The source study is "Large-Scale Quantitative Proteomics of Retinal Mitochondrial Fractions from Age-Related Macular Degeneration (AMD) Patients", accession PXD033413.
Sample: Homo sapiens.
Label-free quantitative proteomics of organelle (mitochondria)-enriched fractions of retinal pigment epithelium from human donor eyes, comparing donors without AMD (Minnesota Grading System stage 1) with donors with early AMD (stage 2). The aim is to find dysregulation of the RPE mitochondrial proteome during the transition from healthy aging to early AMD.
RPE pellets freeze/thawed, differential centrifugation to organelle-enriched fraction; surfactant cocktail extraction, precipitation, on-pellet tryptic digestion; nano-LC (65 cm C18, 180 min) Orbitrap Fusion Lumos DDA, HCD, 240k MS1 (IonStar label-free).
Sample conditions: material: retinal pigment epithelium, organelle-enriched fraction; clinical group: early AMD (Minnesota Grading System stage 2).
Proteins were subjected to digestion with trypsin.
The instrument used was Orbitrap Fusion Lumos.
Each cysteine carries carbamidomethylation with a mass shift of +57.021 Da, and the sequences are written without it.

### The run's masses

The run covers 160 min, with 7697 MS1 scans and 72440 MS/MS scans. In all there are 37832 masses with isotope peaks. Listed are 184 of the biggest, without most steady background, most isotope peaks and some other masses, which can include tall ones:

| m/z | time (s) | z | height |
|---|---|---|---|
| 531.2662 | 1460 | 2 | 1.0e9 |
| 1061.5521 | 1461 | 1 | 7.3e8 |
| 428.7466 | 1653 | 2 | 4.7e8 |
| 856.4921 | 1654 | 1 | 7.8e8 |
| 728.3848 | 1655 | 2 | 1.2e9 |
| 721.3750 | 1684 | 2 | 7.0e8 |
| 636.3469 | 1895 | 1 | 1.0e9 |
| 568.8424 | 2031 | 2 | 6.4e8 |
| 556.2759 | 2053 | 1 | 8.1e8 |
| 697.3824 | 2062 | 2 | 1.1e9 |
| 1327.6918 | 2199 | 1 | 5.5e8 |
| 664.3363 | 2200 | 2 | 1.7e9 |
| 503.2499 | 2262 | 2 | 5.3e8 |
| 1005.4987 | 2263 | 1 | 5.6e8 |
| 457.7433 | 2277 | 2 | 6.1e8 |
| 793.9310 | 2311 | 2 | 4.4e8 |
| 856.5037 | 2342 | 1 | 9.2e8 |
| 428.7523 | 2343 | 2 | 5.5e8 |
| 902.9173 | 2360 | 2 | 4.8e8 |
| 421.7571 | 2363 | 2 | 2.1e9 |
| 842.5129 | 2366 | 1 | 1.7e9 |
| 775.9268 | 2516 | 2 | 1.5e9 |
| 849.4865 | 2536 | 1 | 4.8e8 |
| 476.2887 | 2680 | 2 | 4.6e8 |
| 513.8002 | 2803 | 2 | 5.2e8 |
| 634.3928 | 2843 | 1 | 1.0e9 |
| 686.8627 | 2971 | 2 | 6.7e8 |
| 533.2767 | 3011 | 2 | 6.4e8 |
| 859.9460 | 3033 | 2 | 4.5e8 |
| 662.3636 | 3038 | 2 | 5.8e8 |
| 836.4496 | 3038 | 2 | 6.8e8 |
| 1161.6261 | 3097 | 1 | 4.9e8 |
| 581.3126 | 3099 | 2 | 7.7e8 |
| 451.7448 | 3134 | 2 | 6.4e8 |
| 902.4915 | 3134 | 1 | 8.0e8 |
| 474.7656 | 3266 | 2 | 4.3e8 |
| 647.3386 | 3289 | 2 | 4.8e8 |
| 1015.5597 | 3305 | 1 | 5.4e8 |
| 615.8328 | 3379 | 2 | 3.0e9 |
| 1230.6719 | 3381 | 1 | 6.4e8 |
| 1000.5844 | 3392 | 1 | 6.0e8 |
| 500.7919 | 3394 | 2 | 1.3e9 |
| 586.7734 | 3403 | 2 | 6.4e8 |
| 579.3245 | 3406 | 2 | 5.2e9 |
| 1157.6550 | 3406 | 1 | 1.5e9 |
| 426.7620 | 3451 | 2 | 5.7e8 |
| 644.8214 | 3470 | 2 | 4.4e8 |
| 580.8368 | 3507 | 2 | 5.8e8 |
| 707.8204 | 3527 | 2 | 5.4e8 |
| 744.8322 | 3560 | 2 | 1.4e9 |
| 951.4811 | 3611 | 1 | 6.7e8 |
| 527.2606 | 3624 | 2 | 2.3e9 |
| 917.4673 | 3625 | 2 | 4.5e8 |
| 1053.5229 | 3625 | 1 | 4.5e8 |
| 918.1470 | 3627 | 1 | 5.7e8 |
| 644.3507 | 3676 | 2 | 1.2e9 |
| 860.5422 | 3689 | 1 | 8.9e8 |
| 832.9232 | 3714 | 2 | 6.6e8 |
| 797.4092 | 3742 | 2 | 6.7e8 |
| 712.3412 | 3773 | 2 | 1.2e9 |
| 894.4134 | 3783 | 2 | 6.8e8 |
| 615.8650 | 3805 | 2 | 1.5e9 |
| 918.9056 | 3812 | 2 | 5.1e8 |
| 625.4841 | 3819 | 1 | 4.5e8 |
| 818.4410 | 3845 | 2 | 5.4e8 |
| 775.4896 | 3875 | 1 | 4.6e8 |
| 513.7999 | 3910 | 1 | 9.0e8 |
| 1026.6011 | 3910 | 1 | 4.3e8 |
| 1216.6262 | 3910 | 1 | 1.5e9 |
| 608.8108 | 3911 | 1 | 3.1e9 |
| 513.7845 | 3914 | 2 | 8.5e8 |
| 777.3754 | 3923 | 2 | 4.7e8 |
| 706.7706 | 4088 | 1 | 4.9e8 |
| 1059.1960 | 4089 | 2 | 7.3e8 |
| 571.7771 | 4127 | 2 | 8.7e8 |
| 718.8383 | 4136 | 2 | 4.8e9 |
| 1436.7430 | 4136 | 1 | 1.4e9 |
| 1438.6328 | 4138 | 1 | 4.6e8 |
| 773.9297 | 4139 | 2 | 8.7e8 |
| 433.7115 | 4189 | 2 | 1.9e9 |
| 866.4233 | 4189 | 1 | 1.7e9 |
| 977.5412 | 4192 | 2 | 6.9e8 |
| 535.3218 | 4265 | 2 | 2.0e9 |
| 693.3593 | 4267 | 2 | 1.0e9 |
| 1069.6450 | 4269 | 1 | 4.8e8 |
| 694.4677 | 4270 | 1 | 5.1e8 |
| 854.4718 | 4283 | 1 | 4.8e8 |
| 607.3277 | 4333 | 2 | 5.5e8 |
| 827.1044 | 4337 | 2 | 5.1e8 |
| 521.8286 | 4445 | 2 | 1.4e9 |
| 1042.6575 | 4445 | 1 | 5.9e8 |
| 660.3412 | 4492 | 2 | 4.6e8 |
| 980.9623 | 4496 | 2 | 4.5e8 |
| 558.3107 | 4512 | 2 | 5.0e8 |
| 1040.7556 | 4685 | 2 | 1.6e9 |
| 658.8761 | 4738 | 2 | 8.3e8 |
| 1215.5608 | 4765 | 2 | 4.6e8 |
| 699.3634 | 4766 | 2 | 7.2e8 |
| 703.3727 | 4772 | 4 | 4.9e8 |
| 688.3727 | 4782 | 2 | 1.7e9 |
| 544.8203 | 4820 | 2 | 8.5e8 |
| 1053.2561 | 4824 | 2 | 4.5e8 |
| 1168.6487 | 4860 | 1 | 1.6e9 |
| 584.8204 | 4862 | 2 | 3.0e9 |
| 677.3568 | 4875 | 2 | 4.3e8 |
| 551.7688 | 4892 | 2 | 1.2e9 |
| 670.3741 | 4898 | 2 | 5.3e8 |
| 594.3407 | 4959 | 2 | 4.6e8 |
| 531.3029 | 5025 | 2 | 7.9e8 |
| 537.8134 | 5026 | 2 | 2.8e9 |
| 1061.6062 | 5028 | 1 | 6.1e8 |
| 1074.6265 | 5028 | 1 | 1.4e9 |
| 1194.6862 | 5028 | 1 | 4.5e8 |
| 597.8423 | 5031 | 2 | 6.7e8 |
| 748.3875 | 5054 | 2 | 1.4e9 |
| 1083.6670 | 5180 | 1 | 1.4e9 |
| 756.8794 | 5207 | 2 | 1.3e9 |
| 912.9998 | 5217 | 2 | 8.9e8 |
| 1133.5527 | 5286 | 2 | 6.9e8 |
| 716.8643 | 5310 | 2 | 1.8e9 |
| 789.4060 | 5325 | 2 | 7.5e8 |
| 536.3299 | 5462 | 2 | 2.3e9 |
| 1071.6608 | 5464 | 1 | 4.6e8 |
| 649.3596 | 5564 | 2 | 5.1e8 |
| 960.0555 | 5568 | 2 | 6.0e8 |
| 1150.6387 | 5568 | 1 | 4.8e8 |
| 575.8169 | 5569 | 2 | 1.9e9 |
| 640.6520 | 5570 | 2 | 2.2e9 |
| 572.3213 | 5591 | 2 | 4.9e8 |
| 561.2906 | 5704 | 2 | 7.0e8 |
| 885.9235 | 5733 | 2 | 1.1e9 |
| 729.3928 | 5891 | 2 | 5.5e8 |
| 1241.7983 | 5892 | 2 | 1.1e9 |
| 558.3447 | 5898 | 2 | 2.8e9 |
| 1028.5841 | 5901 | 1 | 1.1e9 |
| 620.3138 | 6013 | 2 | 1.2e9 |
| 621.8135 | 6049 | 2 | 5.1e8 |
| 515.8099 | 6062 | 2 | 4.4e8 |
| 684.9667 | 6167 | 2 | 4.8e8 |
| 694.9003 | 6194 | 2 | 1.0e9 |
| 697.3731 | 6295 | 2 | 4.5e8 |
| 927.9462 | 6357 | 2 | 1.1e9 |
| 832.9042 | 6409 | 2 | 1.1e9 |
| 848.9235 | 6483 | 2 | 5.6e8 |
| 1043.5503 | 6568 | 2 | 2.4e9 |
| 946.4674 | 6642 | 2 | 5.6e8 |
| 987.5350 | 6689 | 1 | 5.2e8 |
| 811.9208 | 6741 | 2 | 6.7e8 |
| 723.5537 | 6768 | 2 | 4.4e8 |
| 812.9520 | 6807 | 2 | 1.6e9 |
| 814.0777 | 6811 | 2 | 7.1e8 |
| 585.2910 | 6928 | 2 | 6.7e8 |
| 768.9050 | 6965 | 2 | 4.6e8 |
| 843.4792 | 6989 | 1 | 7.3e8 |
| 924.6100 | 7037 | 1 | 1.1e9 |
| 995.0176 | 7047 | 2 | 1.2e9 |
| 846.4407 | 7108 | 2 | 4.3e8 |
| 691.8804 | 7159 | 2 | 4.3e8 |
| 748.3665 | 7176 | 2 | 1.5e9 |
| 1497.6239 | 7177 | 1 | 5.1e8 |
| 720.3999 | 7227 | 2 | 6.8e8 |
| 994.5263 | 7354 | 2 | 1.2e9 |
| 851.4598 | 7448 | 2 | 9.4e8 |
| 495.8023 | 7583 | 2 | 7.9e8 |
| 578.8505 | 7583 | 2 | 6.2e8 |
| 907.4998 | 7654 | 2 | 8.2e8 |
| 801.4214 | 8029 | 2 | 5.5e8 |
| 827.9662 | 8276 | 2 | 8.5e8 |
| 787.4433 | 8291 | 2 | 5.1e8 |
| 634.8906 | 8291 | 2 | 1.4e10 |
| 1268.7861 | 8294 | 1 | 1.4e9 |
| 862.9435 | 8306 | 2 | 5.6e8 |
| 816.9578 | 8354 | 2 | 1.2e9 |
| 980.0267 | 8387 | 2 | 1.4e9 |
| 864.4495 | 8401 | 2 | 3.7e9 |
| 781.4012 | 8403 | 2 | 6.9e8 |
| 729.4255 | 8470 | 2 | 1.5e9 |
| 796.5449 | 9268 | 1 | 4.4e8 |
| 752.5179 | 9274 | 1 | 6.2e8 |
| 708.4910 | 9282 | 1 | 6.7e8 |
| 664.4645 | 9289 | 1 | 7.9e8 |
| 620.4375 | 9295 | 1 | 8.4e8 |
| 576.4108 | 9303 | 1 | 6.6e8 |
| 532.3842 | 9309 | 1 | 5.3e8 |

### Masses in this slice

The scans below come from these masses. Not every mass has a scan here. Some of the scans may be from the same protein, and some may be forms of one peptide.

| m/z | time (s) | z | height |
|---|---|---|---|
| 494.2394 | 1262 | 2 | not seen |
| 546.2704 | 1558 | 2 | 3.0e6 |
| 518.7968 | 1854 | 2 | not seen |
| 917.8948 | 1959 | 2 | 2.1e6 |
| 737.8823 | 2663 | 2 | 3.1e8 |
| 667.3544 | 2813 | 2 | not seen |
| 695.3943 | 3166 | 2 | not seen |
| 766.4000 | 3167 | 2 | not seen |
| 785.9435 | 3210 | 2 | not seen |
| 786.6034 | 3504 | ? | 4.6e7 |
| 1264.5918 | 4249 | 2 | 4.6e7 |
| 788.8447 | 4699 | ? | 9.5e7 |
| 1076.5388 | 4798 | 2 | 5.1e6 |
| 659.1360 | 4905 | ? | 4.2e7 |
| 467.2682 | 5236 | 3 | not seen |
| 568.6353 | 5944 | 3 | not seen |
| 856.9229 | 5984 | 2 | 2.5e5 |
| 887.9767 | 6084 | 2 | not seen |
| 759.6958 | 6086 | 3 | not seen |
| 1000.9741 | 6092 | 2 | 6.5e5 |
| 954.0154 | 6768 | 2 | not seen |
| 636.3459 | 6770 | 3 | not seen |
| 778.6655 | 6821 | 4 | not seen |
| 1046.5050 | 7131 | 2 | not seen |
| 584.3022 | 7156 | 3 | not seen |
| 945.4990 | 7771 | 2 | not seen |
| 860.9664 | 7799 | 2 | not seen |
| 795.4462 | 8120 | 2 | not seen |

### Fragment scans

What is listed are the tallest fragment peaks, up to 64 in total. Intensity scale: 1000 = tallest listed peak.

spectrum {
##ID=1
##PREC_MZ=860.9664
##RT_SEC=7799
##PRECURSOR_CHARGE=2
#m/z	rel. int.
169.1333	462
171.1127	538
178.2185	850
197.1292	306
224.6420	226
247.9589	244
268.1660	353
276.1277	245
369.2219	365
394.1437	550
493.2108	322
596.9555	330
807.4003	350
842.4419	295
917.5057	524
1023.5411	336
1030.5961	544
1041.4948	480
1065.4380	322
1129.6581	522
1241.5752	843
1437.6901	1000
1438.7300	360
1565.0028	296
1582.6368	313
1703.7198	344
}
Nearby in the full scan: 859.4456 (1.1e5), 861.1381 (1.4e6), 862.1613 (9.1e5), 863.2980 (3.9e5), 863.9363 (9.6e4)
Fragment matches: 394.1437 (b_3); 493.2108 (b_4); 917.5057 (y_11); 1030.5961 (y_12); 1129.6581 (y_13)
First choice: MFDVVVIGGGISGLSAAK (0.90)

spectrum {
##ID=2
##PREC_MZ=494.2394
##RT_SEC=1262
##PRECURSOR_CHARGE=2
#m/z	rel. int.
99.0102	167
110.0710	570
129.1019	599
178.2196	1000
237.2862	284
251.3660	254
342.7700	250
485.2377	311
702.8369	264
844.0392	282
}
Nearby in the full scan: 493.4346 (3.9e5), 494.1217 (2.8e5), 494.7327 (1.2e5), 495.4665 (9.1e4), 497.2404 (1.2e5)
Fragment matches: 110.0710 (Imm-H); 485.2377 (y_4)
First choice: KGTESHLSE (0.60)

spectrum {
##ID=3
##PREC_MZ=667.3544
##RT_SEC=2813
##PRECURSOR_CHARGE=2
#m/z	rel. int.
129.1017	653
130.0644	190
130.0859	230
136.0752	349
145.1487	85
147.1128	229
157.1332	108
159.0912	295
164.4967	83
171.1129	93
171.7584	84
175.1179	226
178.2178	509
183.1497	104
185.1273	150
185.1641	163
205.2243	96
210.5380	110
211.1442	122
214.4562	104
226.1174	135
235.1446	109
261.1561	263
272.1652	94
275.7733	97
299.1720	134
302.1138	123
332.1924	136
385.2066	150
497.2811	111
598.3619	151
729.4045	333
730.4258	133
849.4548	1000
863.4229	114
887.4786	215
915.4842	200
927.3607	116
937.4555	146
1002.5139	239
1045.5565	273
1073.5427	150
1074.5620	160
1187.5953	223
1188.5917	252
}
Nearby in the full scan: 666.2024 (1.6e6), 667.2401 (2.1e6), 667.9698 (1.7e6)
Fragment matches: 129.1017 (y_1-H2O); 130.0859 (y_1-NH3); 147.1128 (y_1); 159.0912 (Imm-W); 261.1561 (y_2); 332.1924 (y_3); 598.3619 (b_5); 729.4045 (b_6); 915.4842 (b_7); 1002.5139 (b_8); 1045.5565 (a_9); 1073.5427 (b_9); 1187.5953 (b_10); 1188.5917 (b_10+i)
First choice: RSQILMWSANK (0.99)

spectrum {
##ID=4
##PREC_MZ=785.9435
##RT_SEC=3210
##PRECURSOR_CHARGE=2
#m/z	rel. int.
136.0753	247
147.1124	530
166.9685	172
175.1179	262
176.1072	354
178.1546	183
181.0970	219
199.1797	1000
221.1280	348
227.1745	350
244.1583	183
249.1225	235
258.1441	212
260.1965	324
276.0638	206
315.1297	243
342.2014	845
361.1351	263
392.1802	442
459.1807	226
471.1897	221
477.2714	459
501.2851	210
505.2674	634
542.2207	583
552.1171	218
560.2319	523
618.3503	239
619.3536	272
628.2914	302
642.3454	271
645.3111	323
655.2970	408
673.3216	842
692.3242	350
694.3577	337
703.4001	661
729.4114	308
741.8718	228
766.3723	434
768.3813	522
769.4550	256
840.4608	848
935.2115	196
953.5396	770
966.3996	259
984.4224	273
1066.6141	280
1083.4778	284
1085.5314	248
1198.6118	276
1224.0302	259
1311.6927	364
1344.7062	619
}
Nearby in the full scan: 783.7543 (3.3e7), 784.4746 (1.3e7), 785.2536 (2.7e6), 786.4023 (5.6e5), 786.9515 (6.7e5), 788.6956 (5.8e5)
Fragment matches: 136.0753 (Imm-Y); 147.1124 (y_1); 199.1797 (a_2); 227.1745 (b_2); 258.1441 (int. KE); 260.1965 (y_2); 342.2014 (b_3); 392.1802 (int. IDY); 477.2714 (y_8(2+)); 505.2674 (b_4); 618.3503 (b_5); 703.4001 (y_6); 729.4114 (y_12(2+)); 840.4608 (y_7); 953.5396 (y_8); 1066.6141 (y_9); 1311.6927 (b_11); 1344.7062 (y_11)
First choice: IIDYILHGKEEIK (0.99)

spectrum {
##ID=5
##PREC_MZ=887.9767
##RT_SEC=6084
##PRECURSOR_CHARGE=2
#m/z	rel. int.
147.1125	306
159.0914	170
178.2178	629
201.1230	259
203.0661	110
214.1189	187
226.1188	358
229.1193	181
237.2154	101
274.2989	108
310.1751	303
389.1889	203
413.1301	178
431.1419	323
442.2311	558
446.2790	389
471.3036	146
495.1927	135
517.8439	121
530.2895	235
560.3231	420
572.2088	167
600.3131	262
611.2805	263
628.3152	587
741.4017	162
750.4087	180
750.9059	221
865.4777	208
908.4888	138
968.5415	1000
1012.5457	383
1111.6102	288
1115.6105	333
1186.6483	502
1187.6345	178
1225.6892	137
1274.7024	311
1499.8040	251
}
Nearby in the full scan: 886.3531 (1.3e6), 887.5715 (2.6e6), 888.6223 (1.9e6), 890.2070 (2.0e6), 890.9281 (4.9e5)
Fragment matches: 147.1125 (y_1); 741.4017 (y_13-H2O(2+)); 750.4087 (y_13(2+)); 750.9059 (y_13(2+)+i); 865.4777 (y_8); 1012.5457 (y_9); 1111.6102 (y_10); 1274.7024 (y_11); 1499.8040 (y_13)
First choice: KFPQYVFGQAFTTLK (0.90)

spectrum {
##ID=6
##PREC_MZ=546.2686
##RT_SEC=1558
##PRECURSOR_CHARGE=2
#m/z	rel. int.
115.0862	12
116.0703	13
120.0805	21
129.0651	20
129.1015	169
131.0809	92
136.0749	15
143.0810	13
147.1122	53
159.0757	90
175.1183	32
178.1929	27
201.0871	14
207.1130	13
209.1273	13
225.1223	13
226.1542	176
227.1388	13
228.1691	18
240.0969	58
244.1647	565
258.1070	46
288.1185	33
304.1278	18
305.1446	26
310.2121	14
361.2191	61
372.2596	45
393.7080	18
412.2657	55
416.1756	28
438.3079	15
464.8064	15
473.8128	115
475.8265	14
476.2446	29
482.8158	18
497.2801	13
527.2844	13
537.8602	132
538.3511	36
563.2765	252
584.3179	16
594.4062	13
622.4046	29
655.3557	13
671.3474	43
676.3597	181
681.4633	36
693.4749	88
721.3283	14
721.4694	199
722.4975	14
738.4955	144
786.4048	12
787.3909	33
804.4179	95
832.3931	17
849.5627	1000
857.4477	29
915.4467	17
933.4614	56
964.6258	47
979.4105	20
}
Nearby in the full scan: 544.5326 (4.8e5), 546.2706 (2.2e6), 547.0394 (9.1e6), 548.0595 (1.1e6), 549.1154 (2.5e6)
Fragment matches: 131.0809 (a_2); 159.0757 (b_2); 175.1183 (y_1); 288.1185 (b_3); 361.2191 (y_3); 393.7080 (y_7-H2O(2+)); 416.1756 (b_4); 476.2446 (y_4); 563.2765 (y_5); 676.3597 (y_6); 786.4048 (y_7-H2O); 787.3909 (y_7-NH3); 804.4179 (y_7); 915.4467 (y_8-H2O); 933.4614 (y_8)
First choice: SAEQISDSVR (0.99)

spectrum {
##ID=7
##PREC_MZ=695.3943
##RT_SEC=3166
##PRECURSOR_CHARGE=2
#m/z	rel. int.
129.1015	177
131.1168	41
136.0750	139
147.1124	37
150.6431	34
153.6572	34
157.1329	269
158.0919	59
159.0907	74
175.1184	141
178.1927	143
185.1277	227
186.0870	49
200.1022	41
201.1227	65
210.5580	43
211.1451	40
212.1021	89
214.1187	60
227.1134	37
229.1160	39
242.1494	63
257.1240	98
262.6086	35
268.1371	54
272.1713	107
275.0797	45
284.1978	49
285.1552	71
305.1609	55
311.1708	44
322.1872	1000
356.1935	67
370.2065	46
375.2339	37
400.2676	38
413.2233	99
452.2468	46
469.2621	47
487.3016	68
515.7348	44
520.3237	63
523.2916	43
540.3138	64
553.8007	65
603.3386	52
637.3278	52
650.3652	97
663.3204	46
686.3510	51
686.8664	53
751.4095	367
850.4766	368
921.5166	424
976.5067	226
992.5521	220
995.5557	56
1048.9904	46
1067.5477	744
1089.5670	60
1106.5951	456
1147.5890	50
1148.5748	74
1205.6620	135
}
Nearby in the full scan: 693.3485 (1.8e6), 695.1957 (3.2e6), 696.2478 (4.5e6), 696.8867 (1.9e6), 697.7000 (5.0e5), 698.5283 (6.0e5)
Fragment matches: 136.0750 (Imm-Y); 157.1329 (a_2); 158.0919 (y_1-NH3); 175.1184 (y_1); 185.1277 (b_2); 186.0870 (int. NA); 201.1227 (int. VT); 214.1187 (int. VN); 242.1494 (int. AAV); 257.1240 (int. NAA); 272.1713 (y_2); 284.1978 (b_3); 285.1552 (int. VNA); 356.1935 (int. VNAA); 400.2676 (y_3); 452.2468 (b_5-NH3); 487.3016 (y_4); 523.2916 (b_6-NH3); 540.3138 (b_6); 553.8007 (y_10(2+)); 603.3386 (y_11(2+)); 650.3652 (y_5); 751.4095 (y_6); 850.4766 (y_7); 921.5166 (y_8); 992.5521 (y_9); 1089.5670 (y_10-NH3); 1106.5951 (y_10); 1205.6620 (y_11)
First choice: ALVNAAVTYSKPR (0.99)

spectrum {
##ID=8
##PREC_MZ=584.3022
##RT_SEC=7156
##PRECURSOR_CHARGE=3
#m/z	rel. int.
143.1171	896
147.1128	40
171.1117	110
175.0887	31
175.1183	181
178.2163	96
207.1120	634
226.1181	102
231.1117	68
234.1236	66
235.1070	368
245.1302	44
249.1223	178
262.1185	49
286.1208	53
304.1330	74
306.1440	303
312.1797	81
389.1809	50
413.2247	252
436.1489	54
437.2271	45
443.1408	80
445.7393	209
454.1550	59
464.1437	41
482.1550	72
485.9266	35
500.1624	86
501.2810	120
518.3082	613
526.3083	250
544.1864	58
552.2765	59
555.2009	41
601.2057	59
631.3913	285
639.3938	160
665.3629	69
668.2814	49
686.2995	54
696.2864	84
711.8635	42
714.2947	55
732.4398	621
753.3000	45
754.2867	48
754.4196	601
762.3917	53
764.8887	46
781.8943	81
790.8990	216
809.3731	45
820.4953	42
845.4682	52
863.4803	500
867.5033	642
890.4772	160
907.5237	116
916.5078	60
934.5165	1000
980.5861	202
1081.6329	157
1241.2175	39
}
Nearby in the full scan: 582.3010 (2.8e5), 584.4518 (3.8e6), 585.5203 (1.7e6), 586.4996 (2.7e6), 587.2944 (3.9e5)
Fragment matches: 143.1171 (a_2); 171.1117 (b_2); 175.1183 (y_1); 312.1797 (y_2); 413.2247 (y_3); 443.1408 (int. TD[-18.0106]ED); 526.3083 (y_4); 639.3938 (y_5); 711.8635 (y_12(2+)); 753.3000 (b_8-H2O); 754.4196 (y_6); 762.3917 (y_13(2+)); 781.8943 (y_14-H2O(2+)); 790.8990 (y_14(2+)); 867.5033 (y_7); 980.5861 (y_8); 1081.6329 (y_9)
First choice: GLGTD[-18.0106]EDTIIDIITHR (0.40) / GLGTDED[-18.0106]TIIDIITHR (0.40)

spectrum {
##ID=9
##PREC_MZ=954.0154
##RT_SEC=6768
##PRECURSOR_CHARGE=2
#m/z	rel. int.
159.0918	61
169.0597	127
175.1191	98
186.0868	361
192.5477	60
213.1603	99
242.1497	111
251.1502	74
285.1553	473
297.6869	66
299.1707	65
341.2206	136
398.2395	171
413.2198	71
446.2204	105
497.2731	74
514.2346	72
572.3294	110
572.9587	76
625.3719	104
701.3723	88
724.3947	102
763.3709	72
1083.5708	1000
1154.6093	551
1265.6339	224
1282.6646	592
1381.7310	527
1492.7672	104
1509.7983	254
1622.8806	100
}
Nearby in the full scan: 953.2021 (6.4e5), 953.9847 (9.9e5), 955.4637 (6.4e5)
Fragment matches: 159.0918 (Imm-W); 169.0597 (b_2-NH3); 175.1191 (y_1); 186.0868 (b_2); 213.1603 (int. VL); 242.1497 (int. LQ); 285.1553 (b_3); 299.1707 (int. VQA); 341.2206 (int. QVL); 398.2395 (b_4); 572.3294 (y_4); 625.3719 (b_6); 701.3723 (y_5); 1083.5708 (y_8); 1154.6093 (y_9); 1265.6339 (y_10-NH3); 1282.6646 (y_10); 1381.7310 (y_11); 1492.7672 (y_12-NH3); 1509.7983 (y_12); 1622.8806 (y_13)
First choice: GQVLQVQAPWVEHFIR (0.99)

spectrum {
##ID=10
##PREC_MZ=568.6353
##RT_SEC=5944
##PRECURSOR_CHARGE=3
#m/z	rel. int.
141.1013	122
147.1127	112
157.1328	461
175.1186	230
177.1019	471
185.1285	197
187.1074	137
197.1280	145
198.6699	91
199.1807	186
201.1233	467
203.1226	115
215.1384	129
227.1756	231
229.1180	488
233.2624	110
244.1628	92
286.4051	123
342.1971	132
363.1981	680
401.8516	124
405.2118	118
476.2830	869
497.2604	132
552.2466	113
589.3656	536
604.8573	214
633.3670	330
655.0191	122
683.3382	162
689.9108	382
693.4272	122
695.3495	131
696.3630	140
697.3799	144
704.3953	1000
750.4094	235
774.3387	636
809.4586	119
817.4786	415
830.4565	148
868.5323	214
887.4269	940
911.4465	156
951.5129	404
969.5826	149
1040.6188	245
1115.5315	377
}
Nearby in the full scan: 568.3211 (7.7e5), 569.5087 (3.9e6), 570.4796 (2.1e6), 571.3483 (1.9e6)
Fragment matches: 157.1328 (int. AI-CO); 175.1186 (y_1); 177.1019 (a_2); 185.1285 (int. AI); 197.1280 (int. IT-H2O); 199.1807 (int. IL-CO); 201.1233 (int. LD-CO); 215.1384 (int. IT); 227.1756 (int. IL); 229.1180 (int. LD); 363.1981 (y_3); 476.2830 (y_4); 589.3656 (y_5); 704.3953 (y_6); 750.4094 (y_14(2+)); 774.3387 (b_8); 817.4786 (y_7); 887.4269 (b_9); 1115.5315 (b_11)
First choice: GFGSD[-18.0106]KEAILDIITSR (0.65) / GFGS[-18.0106]DKEAILDIITSR (0.15) / GFGSDKE[-18.0106]AILDIITSR (0.05)

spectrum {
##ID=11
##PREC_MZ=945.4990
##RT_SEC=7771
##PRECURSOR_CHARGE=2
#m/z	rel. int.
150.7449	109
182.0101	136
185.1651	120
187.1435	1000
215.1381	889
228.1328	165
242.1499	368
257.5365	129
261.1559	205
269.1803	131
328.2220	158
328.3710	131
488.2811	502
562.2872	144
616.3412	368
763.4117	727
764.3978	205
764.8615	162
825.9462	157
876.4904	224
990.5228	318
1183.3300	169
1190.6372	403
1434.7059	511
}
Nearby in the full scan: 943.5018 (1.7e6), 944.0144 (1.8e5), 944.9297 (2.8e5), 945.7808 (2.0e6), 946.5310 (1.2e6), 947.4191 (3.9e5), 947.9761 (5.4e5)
Fragment matches: 187.1435 (a_2); 215.1381 (b_2); 228.1328 (int. LN); 242.1499 (int. LQ); 261.1559 (y_2); 328.2220 (b_3); 488.2811 (y_4); 616.3412 (y_5); 763.4117 (y_6); 876.4904 (y_7); 990.5228 (y_8); 1190.6372 (y_10); 1434.7059 (y_12)
First choice: TLLQDESLNIFQNLNK (0.99)

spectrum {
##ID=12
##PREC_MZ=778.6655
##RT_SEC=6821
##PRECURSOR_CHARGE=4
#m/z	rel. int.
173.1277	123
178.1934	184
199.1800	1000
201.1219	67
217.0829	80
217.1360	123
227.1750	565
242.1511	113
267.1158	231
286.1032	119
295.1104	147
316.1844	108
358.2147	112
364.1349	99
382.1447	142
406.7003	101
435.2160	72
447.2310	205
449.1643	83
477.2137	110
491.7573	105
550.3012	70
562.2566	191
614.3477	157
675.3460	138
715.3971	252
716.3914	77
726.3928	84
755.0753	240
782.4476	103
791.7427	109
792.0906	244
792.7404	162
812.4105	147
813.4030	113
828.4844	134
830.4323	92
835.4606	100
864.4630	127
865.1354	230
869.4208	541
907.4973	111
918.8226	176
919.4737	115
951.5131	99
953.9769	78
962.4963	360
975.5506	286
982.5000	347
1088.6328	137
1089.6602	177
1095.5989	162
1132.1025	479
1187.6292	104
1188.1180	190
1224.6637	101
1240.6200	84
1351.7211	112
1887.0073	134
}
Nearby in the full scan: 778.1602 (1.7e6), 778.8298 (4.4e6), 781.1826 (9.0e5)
Fragment matches: 173.1277 (int. SI-CO); 199.1800 (a_2); 201.1219 (int. SI); 227.1750 (b_2); 242.1511 (int. IQ); 267.1158 (int. MY-CO); 295.1104 (int. MY); 358.2147 (b_3); 364.1349 (int. MYS-H2O); 382.1447 (int. MYS); 406.7003 (y_7(2+)); 435.2160 (y_8(2+)); 447.2310 (y_4); 491.7573 (y_9(2+)); 562.2566 (y_5); 675.3460 (y_6); 755.0753 (y_20(3+)); 782.4476 (y_14(2+)); 812.4105 (y_7); 835.4606 (y_22(3+)); 864.4630 (y_23(3+)); 869.4208 (y_8); 907.4973 (y_16(2+)); 918.8226 (y_24(3+)); 962.4963 (y_25(3+)); 982.5000 (y_9); 1095.5989 (y_10); 1132.1025 (y_20(2+)); 1187.6292 (y_21-NH3(2+)); 1351.7211 (y_12)
First choice: IIMYSIQPQHSHLVIQQLLGHLDANSR (0.99)
Probable second peptide in the scan: DTSYLFITGPDVVK (2+, m/z 777.90): 217.0829 (b_2); 614.3477 (y_6); 715.3971 (y_7); 828.4844 (y_8); 975.5506 (y_9); 1088.6328 (y_10)

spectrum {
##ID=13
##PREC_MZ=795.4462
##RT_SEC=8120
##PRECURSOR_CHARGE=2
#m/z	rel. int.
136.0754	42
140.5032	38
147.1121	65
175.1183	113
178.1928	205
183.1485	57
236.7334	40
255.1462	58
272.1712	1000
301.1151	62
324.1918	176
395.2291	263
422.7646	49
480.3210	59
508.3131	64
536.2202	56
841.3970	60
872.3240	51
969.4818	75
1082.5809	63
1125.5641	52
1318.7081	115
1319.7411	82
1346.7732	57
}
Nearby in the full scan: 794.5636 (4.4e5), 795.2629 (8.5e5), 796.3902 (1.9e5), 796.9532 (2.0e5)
Fragment matches: 175.1183 (y_1); 255.1462 (y_2-NH3); 272.1712 (y_2); 324.1918 (b_3); 395.2291 (b_4); 508.3131 (b_5); 841.3970 (y_7); 969.4818 (y_8); 1082.5809 (y_9); 1318.7081 (b_12)
First choice: [-17.0265]-QLVAILKEDLPDPR (0.99)

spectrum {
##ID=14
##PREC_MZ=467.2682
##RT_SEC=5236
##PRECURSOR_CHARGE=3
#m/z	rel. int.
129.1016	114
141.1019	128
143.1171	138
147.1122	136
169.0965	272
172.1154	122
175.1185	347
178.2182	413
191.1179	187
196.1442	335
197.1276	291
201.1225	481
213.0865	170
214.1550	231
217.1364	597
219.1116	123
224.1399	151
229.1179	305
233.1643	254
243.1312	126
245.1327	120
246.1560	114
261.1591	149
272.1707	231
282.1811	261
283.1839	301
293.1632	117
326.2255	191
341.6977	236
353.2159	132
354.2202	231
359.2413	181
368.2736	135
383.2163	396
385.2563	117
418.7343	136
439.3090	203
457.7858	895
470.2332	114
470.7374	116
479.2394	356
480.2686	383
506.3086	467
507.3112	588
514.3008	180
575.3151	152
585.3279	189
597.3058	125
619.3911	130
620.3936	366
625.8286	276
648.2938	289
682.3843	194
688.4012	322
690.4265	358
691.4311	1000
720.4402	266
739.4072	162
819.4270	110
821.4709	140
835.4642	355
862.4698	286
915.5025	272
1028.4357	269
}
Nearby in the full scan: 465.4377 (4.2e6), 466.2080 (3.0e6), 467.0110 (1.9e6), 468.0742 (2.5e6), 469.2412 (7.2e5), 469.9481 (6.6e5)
Fragment matches: 175.1185 (y_1); 201.1225 (a_2); 229.1179 (b_2); 272.1707 (y_2); 341.6977 (y_6(2+)); 383.2163 (y_7(2+)); 385.2563 (y_3); 480.2686 (y_9(2+)); 514.3008 (y_4); 585.3279 (y_5); 682.3843 (y_6); 862.4698 (y_8)
First choice: VELVPPT[-18.0106]PAEIPR (0.90)

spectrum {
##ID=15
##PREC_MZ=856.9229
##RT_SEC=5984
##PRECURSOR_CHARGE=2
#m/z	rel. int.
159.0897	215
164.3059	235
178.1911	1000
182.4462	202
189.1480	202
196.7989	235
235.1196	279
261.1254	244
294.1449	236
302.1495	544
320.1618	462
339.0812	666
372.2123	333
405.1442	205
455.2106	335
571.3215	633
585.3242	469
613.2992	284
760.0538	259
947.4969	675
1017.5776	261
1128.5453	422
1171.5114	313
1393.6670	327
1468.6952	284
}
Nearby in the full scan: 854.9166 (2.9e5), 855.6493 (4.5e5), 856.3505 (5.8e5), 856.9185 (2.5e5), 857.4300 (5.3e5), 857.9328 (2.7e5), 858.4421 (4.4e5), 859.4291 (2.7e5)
Fragment matches: 159.0897 (Imm-W); 302.1495 (b_2-H2O); 320.1618 (b_2); 585.3242 (y_5); 613.2992 (b_9(2+)); 947.4969 (y_8); 1128.5453 (b_8); 1393.6670 (y_11)
First choice: [+27.9949]-KYPYWPHQPIENL (0.30) / K[+27.9949]YPYWPHQPIENL (0.05)

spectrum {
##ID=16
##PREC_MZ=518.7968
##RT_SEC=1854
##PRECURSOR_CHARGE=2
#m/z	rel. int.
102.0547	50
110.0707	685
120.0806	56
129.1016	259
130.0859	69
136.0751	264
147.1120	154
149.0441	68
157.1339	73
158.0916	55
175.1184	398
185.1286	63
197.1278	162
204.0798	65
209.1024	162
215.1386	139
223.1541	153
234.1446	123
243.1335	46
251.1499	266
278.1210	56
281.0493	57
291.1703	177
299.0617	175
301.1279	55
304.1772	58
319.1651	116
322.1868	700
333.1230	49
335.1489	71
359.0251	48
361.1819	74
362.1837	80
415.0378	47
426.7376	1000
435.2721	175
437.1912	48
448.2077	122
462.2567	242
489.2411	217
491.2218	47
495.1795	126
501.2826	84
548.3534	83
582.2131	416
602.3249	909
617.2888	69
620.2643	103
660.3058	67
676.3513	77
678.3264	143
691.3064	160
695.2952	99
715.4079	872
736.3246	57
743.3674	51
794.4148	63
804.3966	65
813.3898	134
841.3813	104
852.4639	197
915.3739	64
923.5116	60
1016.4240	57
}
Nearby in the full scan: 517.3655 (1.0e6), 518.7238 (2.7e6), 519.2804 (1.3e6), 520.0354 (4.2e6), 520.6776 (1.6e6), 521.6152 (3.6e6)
Fragment matches: 110.0707 (Imm-H); 157.1339 (a_2); 158.0916 (y_1-NH3); 175.1184 (y_1); 185.1286 (b_2); 209.1024 (int. AH); 223.1541 (int. HL-CO); 251.1499 (int. HL); 304.1772 (b_3-H2O); 322.1868 (b_3); 361.1819 (y_3); 426.7376 (y_7(2+)); 435.2721 (b_4); 462.2567 (y_8(2+)); 489.2411 (y_4); 548.3534 (b_5); 602.3249 (y_5); 715.4079 (y_6); 852.4639 (y_7); 923.5116 (y_8)
First choice: LAHLLQADR (0.99)

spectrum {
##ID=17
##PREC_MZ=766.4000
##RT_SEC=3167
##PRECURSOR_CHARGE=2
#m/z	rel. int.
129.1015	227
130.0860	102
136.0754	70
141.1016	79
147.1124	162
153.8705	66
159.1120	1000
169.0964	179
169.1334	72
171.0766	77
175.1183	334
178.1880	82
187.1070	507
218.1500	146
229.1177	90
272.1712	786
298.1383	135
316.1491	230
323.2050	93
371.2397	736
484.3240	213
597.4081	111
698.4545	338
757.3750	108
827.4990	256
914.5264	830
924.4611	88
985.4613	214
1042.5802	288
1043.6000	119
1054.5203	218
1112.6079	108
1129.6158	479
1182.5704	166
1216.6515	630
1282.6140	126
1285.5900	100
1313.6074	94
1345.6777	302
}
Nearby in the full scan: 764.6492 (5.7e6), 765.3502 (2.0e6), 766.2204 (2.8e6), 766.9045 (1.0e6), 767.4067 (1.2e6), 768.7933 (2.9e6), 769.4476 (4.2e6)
Fragment matches: 159.1120 (a_2); 169.0964 (b_2-H2O); 175.1183 (y_1); 187.1070 (b_2); 229.1177 (int. VE); 272.1712 (y_2); 298.1383 (b_3-H2O); 316.1491 (b_3); 371.2397 (y_3); 484.3240 (y_4); 597.4081 (y_5); 698.4545 (y_6); 827.4990 (y_7); 914.5264 (y_8); 1042.5802 (y_9); 1129.6158 (y_10); 1216.6515 (y_11); 1345.6777 (y_12)
First choice: SVESSQSETLIVPR (0.99)

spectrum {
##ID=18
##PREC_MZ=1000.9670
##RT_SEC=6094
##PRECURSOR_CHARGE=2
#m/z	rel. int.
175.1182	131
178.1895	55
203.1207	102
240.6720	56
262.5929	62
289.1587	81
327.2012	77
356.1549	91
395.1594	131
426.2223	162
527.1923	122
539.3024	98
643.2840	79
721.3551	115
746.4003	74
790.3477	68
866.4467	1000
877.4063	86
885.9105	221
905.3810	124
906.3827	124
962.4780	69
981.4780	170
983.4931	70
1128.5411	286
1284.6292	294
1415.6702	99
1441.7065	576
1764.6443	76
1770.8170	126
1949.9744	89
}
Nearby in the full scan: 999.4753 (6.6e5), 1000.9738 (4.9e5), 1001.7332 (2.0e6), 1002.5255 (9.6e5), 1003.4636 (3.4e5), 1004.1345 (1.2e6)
Fragment matches: 175.1182 (y_1); 203.1207 (a_2); 289.1587 (y_2); 356.1549 (int. PSGN); 426.2223 (y_3); 539.3024 (y_4); 866.4467 (y_7); 877.4063 (y_16-NH3(2+)); 885.9105 (y_16(2+)); 981.4780 (y_8); 1128.5411 (y_9); 1284.6292 (y_11); 1415.6702 (y_12); 1770.8170 (y_16)
First choice: MVPSGNMGVFDPTEIHNR (0.99)

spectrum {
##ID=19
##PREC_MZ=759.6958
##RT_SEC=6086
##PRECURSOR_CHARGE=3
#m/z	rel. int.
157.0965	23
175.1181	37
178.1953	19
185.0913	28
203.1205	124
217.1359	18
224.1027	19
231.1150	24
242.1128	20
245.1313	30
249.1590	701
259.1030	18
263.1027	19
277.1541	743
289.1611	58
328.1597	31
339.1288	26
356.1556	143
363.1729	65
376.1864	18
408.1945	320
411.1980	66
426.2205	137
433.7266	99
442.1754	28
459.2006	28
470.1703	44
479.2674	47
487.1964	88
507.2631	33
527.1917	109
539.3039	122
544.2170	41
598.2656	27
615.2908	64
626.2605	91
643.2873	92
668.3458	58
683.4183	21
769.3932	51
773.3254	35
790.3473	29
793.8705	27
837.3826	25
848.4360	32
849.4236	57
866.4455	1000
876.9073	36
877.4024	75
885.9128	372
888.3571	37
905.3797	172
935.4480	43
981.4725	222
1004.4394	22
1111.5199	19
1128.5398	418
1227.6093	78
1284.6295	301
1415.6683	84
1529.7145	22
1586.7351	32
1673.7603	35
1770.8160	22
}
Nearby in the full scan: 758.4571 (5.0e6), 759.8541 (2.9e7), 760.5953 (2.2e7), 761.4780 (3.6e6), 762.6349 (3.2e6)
Against scan 18, the neutral mass is about 276.15 Da heavier. Shared peaks include scan 18's y_4, y_7, y_8, y_9, y_11, y_12, y_16 and y_16(2+).
Fragment matches: 157.0965 (int. GV); 175.1181 (y_1); 185.0913 (int. PS); 203.1205 (int. MV-CO); 217.1359 (int. IM-CO); 224.1027 (int. PSG-H2O); 231.1150 (int. MV); 242.1128 (int. PSG); 245.1313 (int. IM); 249.1590 (a_2); 259.1030 (int. SGN); 263.1027 (int. FD); 277.1541 (b_2); 289.1611 (y_2); 356.1556 (int. PSGN); 408.1945 (b_3); 426.2205 (y_3); 433.7266 (y_7(2+)); 479.2674 (a_4); 487.1964 (int. PSGNM); 507.2631 (b_4); 539.3039 (y_4); 544.2170 (int. PSGNMG); 668.3458 (y_5); 769.3932 (y_6); 793.8705 (y_14(2+)); 837.3826 (y_15(2+)); 848.4360 (y_7-H2O); 849.4236 (y_7-NH3); 866.4455 (y_7); 876.9073 (y_16-H2O(2+)); 877.4024 (y_16-NH3(2+)); 885.9128 (y_16(2+)); 935.4480 (y_17(2+)); 981.4725 (y_8); 1111.5199 (y_9-NH3); 1128.5398 (y_9); 1227.6093 (y_10); 1284.6295 (y_11); 1415.6683 (y_12); 1529.7145 (y_13); 1586.7351 (y_14); 1673.7603 (y_15); 1770.8160 (y_16)
First choice: YIMVPSGNMGVFDPTEIHNR (0.99)

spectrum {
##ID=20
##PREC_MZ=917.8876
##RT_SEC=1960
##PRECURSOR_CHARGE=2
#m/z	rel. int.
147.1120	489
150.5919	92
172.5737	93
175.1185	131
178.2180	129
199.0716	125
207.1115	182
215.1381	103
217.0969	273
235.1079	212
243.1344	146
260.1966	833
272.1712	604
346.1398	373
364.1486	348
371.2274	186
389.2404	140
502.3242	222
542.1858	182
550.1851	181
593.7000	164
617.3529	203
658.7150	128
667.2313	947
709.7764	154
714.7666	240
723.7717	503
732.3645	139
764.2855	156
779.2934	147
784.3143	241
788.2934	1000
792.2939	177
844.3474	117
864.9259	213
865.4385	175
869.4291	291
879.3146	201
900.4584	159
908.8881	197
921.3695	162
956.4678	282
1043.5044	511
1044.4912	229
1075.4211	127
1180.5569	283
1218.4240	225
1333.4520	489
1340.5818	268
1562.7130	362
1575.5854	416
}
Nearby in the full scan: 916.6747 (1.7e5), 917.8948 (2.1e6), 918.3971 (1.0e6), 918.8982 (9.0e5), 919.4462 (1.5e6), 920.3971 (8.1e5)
Fragment matches: 147.1120 (y_1); 207.1115 (a_2); 215.1381 (int. LE-CO); 217.0969 (b_2-H2O); 235.1079 (b_2); 243.1344 (int. LE); 260.1966 (y_2); 346.1398 (b_3-H2O); 364.1486 (b_3); 371.2274 (y_3-H2O); 389.2404 (y_3); 502.3242 (y_4); 617.3529 (y_5); 667.2313 (b_11(2+)); 714.7666 (b_12-H2O(2+)); 723.7717 (b_12(2+)); 732.3645 (y_6); 764.2855 (a_6); 779.2934 (b_13-H2O(2+)); 788.2934 (b_13(2+)); 792.2939 (b_6); 844.3474 (y_14(2+)); 869.4291 (y_7); 879.3146 (b_7); 908.8881 (precursor-H2O(2+)); 956.4678 (y_8); 1043.5044 (y_9); 1180.5569 (y_10); 1218.4240 (b_10); 1333.4520 (b_11); 1340.5818 (y_11); 1575.5854 (b_13)
First choice: FSEMCHSSHDDLEIK (0.99)

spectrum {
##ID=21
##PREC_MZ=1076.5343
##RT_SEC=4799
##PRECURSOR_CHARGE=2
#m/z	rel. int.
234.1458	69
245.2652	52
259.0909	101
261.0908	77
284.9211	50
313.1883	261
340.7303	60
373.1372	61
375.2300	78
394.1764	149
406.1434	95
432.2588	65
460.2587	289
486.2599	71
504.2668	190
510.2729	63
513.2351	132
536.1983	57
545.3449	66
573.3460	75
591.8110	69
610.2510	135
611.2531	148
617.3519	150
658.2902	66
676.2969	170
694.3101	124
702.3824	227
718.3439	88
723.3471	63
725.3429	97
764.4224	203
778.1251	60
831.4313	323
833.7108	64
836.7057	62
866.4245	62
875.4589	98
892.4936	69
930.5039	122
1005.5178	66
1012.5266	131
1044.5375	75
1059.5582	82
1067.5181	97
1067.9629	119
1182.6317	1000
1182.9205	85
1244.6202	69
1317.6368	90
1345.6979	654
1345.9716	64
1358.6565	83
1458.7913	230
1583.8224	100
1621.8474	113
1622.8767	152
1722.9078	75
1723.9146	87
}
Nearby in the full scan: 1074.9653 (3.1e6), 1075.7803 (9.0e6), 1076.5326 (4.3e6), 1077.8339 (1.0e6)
Fragment matches: 513.2351 (b_6-H2O); 676.2969 (b_7-H2O); 694.3101 (b_7); 725.3429 (b_14(2+)); 1067.5181 (b_10); 1182.6317 (y_12); 1345.6979 (y_13); 1458.7913 (y_14); 1621.8474 (y_15); 1722.9078 (y_16); 1723.9146 (y_16+i)
First choice: DGSGLTYIYPGTSHVTLGGTR (0.90)

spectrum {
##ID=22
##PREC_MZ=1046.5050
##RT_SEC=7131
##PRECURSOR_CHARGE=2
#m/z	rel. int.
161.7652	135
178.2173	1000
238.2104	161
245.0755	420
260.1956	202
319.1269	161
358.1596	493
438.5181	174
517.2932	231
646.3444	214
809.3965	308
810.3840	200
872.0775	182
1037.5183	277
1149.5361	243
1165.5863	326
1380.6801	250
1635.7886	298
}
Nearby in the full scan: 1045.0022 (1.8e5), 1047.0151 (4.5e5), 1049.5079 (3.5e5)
Fragment matches: 245.0755 (b_2); 260.1956 (y_2); 358.1596 (b_3); 517.2932 (y_5); 646.3444 (y_6); 809.3965 (y_7); 1037.5183 (y_9); 1165.5863 (y_10); 1635.7886 (y_14)
First choice: EDLVQQDVQDLYEAGELK (0.99)

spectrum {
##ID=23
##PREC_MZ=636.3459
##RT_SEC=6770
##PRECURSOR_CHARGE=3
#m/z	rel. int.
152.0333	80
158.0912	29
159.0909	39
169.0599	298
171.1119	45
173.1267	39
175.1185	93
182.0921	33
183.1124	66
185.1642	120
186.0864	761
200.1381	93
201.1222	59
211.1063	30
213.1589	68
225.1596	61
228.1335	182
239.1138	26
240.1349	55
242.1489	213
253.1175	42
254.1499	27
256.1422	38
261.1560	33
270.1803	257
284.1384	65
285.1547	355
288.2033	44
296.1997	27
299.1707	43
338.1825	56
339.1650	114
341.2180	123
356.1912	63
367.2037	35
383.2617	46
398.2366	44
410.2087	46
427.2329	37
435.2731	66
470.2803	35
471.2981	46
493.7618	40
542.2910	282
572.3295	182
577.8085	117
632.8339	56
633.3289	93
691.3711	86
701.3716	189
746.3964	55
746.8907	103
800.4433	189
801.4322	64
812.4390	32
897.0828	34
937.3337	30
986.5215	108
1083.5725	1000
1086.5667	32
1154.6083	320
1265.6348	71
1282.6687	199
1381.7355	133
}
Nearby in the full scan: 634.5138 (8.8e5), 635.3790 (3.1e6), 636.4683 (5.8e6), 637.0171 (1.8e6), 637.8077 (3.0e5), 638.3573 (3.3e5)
Same neutral mass as scan 9, in a different charge state and at about the same time. The peaks in common include scan 9's b_4, y_1, y_4, y_5, y_8, y_9, y_10 and y_11.
Fragment matches: 158.0912 (a_2); 159.0909 (Imm-W); 169.0599 (b_2-NH3); 175.1185 (y_1); 185.1642 (int. VL-CO); 186.0864 (b_2); 200.1381 (int. QV-CO); 213.1589 (int. VL); 228.1335 (int. QV); 242.1489 (int. LQ); 256.1422 (int. PW-CO); 284.1384 (int. PW); 285.1547 (b_3); 288.2033 (y_2); 299.1707 (int. VQA); 341.2180 (int. QVL); 356.1912 (int. QVQ); 398.2366 (b_4); 435.2731 (y_3); 493.7618 (y_7(2+)); 542.2910 (y_8(2+)); 572.3295 (y_4); 577.8085 (y_9(2+)); 632.8339 (y_10-H2O(2+)); 633.3289 (y_10-NH3(2+)); 691.3711 (y_11(2+)); 701.3716 (y_5); 746.3964 (y_12-H2O(2+)); 746.8907 (y_12-NH3(2+)); 800.4433 (y_6); 986.5215 (y_7); 1083.5725 (y_8); 1154.6083 (y_9); 1265.6348 (y_10-NH3); 1282.6687 (y_10); 1381.7355 (y_11)
First choice: GQVLQVQAPWVEHFIR (0.99)

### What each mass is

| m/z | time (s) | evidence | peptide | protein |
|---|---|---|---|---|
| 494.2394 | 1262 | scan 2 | KGTESHLSE (uncertain) | GOLGA4, if the peptide is right |
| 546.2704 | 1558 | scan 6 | SAEQISDSVR | SCO2 |
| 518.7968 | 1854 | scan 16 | LAHLLQADR | PDE6C |
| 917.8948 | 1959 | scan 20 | FSEMCHSSHDDLEIK | EFR3B |
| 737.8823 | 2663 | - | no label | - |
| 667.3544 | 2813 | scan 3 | RSQILMWSANK | PDE6C |
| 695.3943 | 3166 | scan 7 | ALVNAAVTYSKPR | ATP5MG |
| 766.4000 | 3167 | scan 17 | SVESSQSETLIVPR | GOLGA4 |
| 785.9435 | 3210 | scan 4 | IIDYILHGKEEIK | PDE6C |
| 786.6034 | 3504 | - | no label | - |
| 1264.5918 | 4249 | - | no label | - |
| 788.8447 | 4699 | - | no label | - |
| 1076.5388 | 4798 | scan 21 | DGSGLTYIYPGTSHVTLGGTR | DDO |
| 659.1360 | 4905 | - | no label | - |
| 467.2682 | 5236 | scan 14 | VELVPPT[-18.0106]PAEIPR | ATP5MG (or a close relative) |
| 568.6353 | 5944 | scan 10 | GFGSD[-18.0106]KEAILDIITSR (site uncertain) | ANXA6 |
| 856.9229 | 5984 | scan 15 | [+27.9949]-KYPYWPHQPIENL (only a guess) | ATP5PD, if the peptide is right |
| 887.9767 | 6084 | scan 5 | KFPQYVFGQAFTTLK | DDO |
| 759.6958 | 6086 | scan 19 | YIMVPSGNMGVFDPTEIHNR | CNIH4 |
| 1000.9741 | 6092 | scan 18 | MVPSGNMGVFDPTEIHNR | CNIH4 |
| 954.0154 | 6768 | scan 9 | GQVLQVQAPWVEHFIR | DDO |
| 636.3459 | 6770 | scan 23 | GQVLQVQAPWVEHFIR | DDO |
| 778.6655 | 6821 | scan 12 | IIMYSIQPQHSHLVIQQLLGHLDANSR | EFR3B |
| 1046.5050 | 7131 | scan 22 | EDLVQQDVQDLYEAGELK | ANXA6 |
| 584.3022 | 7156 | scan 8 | GLGTD[-18.0106]EDTIIDIITHR (site uncertain) | ANXA6 |
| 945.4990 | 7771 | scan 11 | TLLQDESLNIFQNLNK | PDE6C |
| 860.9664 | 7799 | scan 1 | MFDVVVIGGGISGLSAAK | MAOA |
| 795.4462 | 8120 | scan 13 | [-17.0265]-QLVAILKEDLPDPR | PDE6C |

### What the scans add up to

- Scans 3, 4, 11, 13 and 16: 5 peptides of Cone cGMP-specific 3',5'-cyclic phosphodiesterase subunit alpha' (PDE6C, P51160). These scans cover residues 87-95, 239-249, 320-332, 489-502 and 640-655 of its 858 residues.
- Scans 5, 9, 21 and 23: 3 peptides of D-aspartate oxidase (DDO, Q99489). These scans cover residues 126-140 and 201-237 of its 341 residues.
- Scans 7 and 14: 2 peptides of ATP synthase F(0) complex subunit g, mitochondrial (ATP5MG, O75964). These scans cover residues 14-26 and 36-48 of its 103 residues. 1 of the peptides could also come from a close relative.
- Scans 8, 10 and 22: 3 peptides of Annexin A6 (ANXA6, P08133). These scans cover residues 35-50, 174-191 and 378-393 of its 673 residues.
- Scans 12 and 20: 2 peptides of Protein EFR3 homolog B (EFR3B, Q9Y2G0). These scans cover residues 146-160 and 277-303 of its 817 residues.
- Scans 18 and 19: 2 peptides of Protein cornichon homolog 4 (CNIH4, Q9P003). These scans cover residues 85-104 of its 139 residues.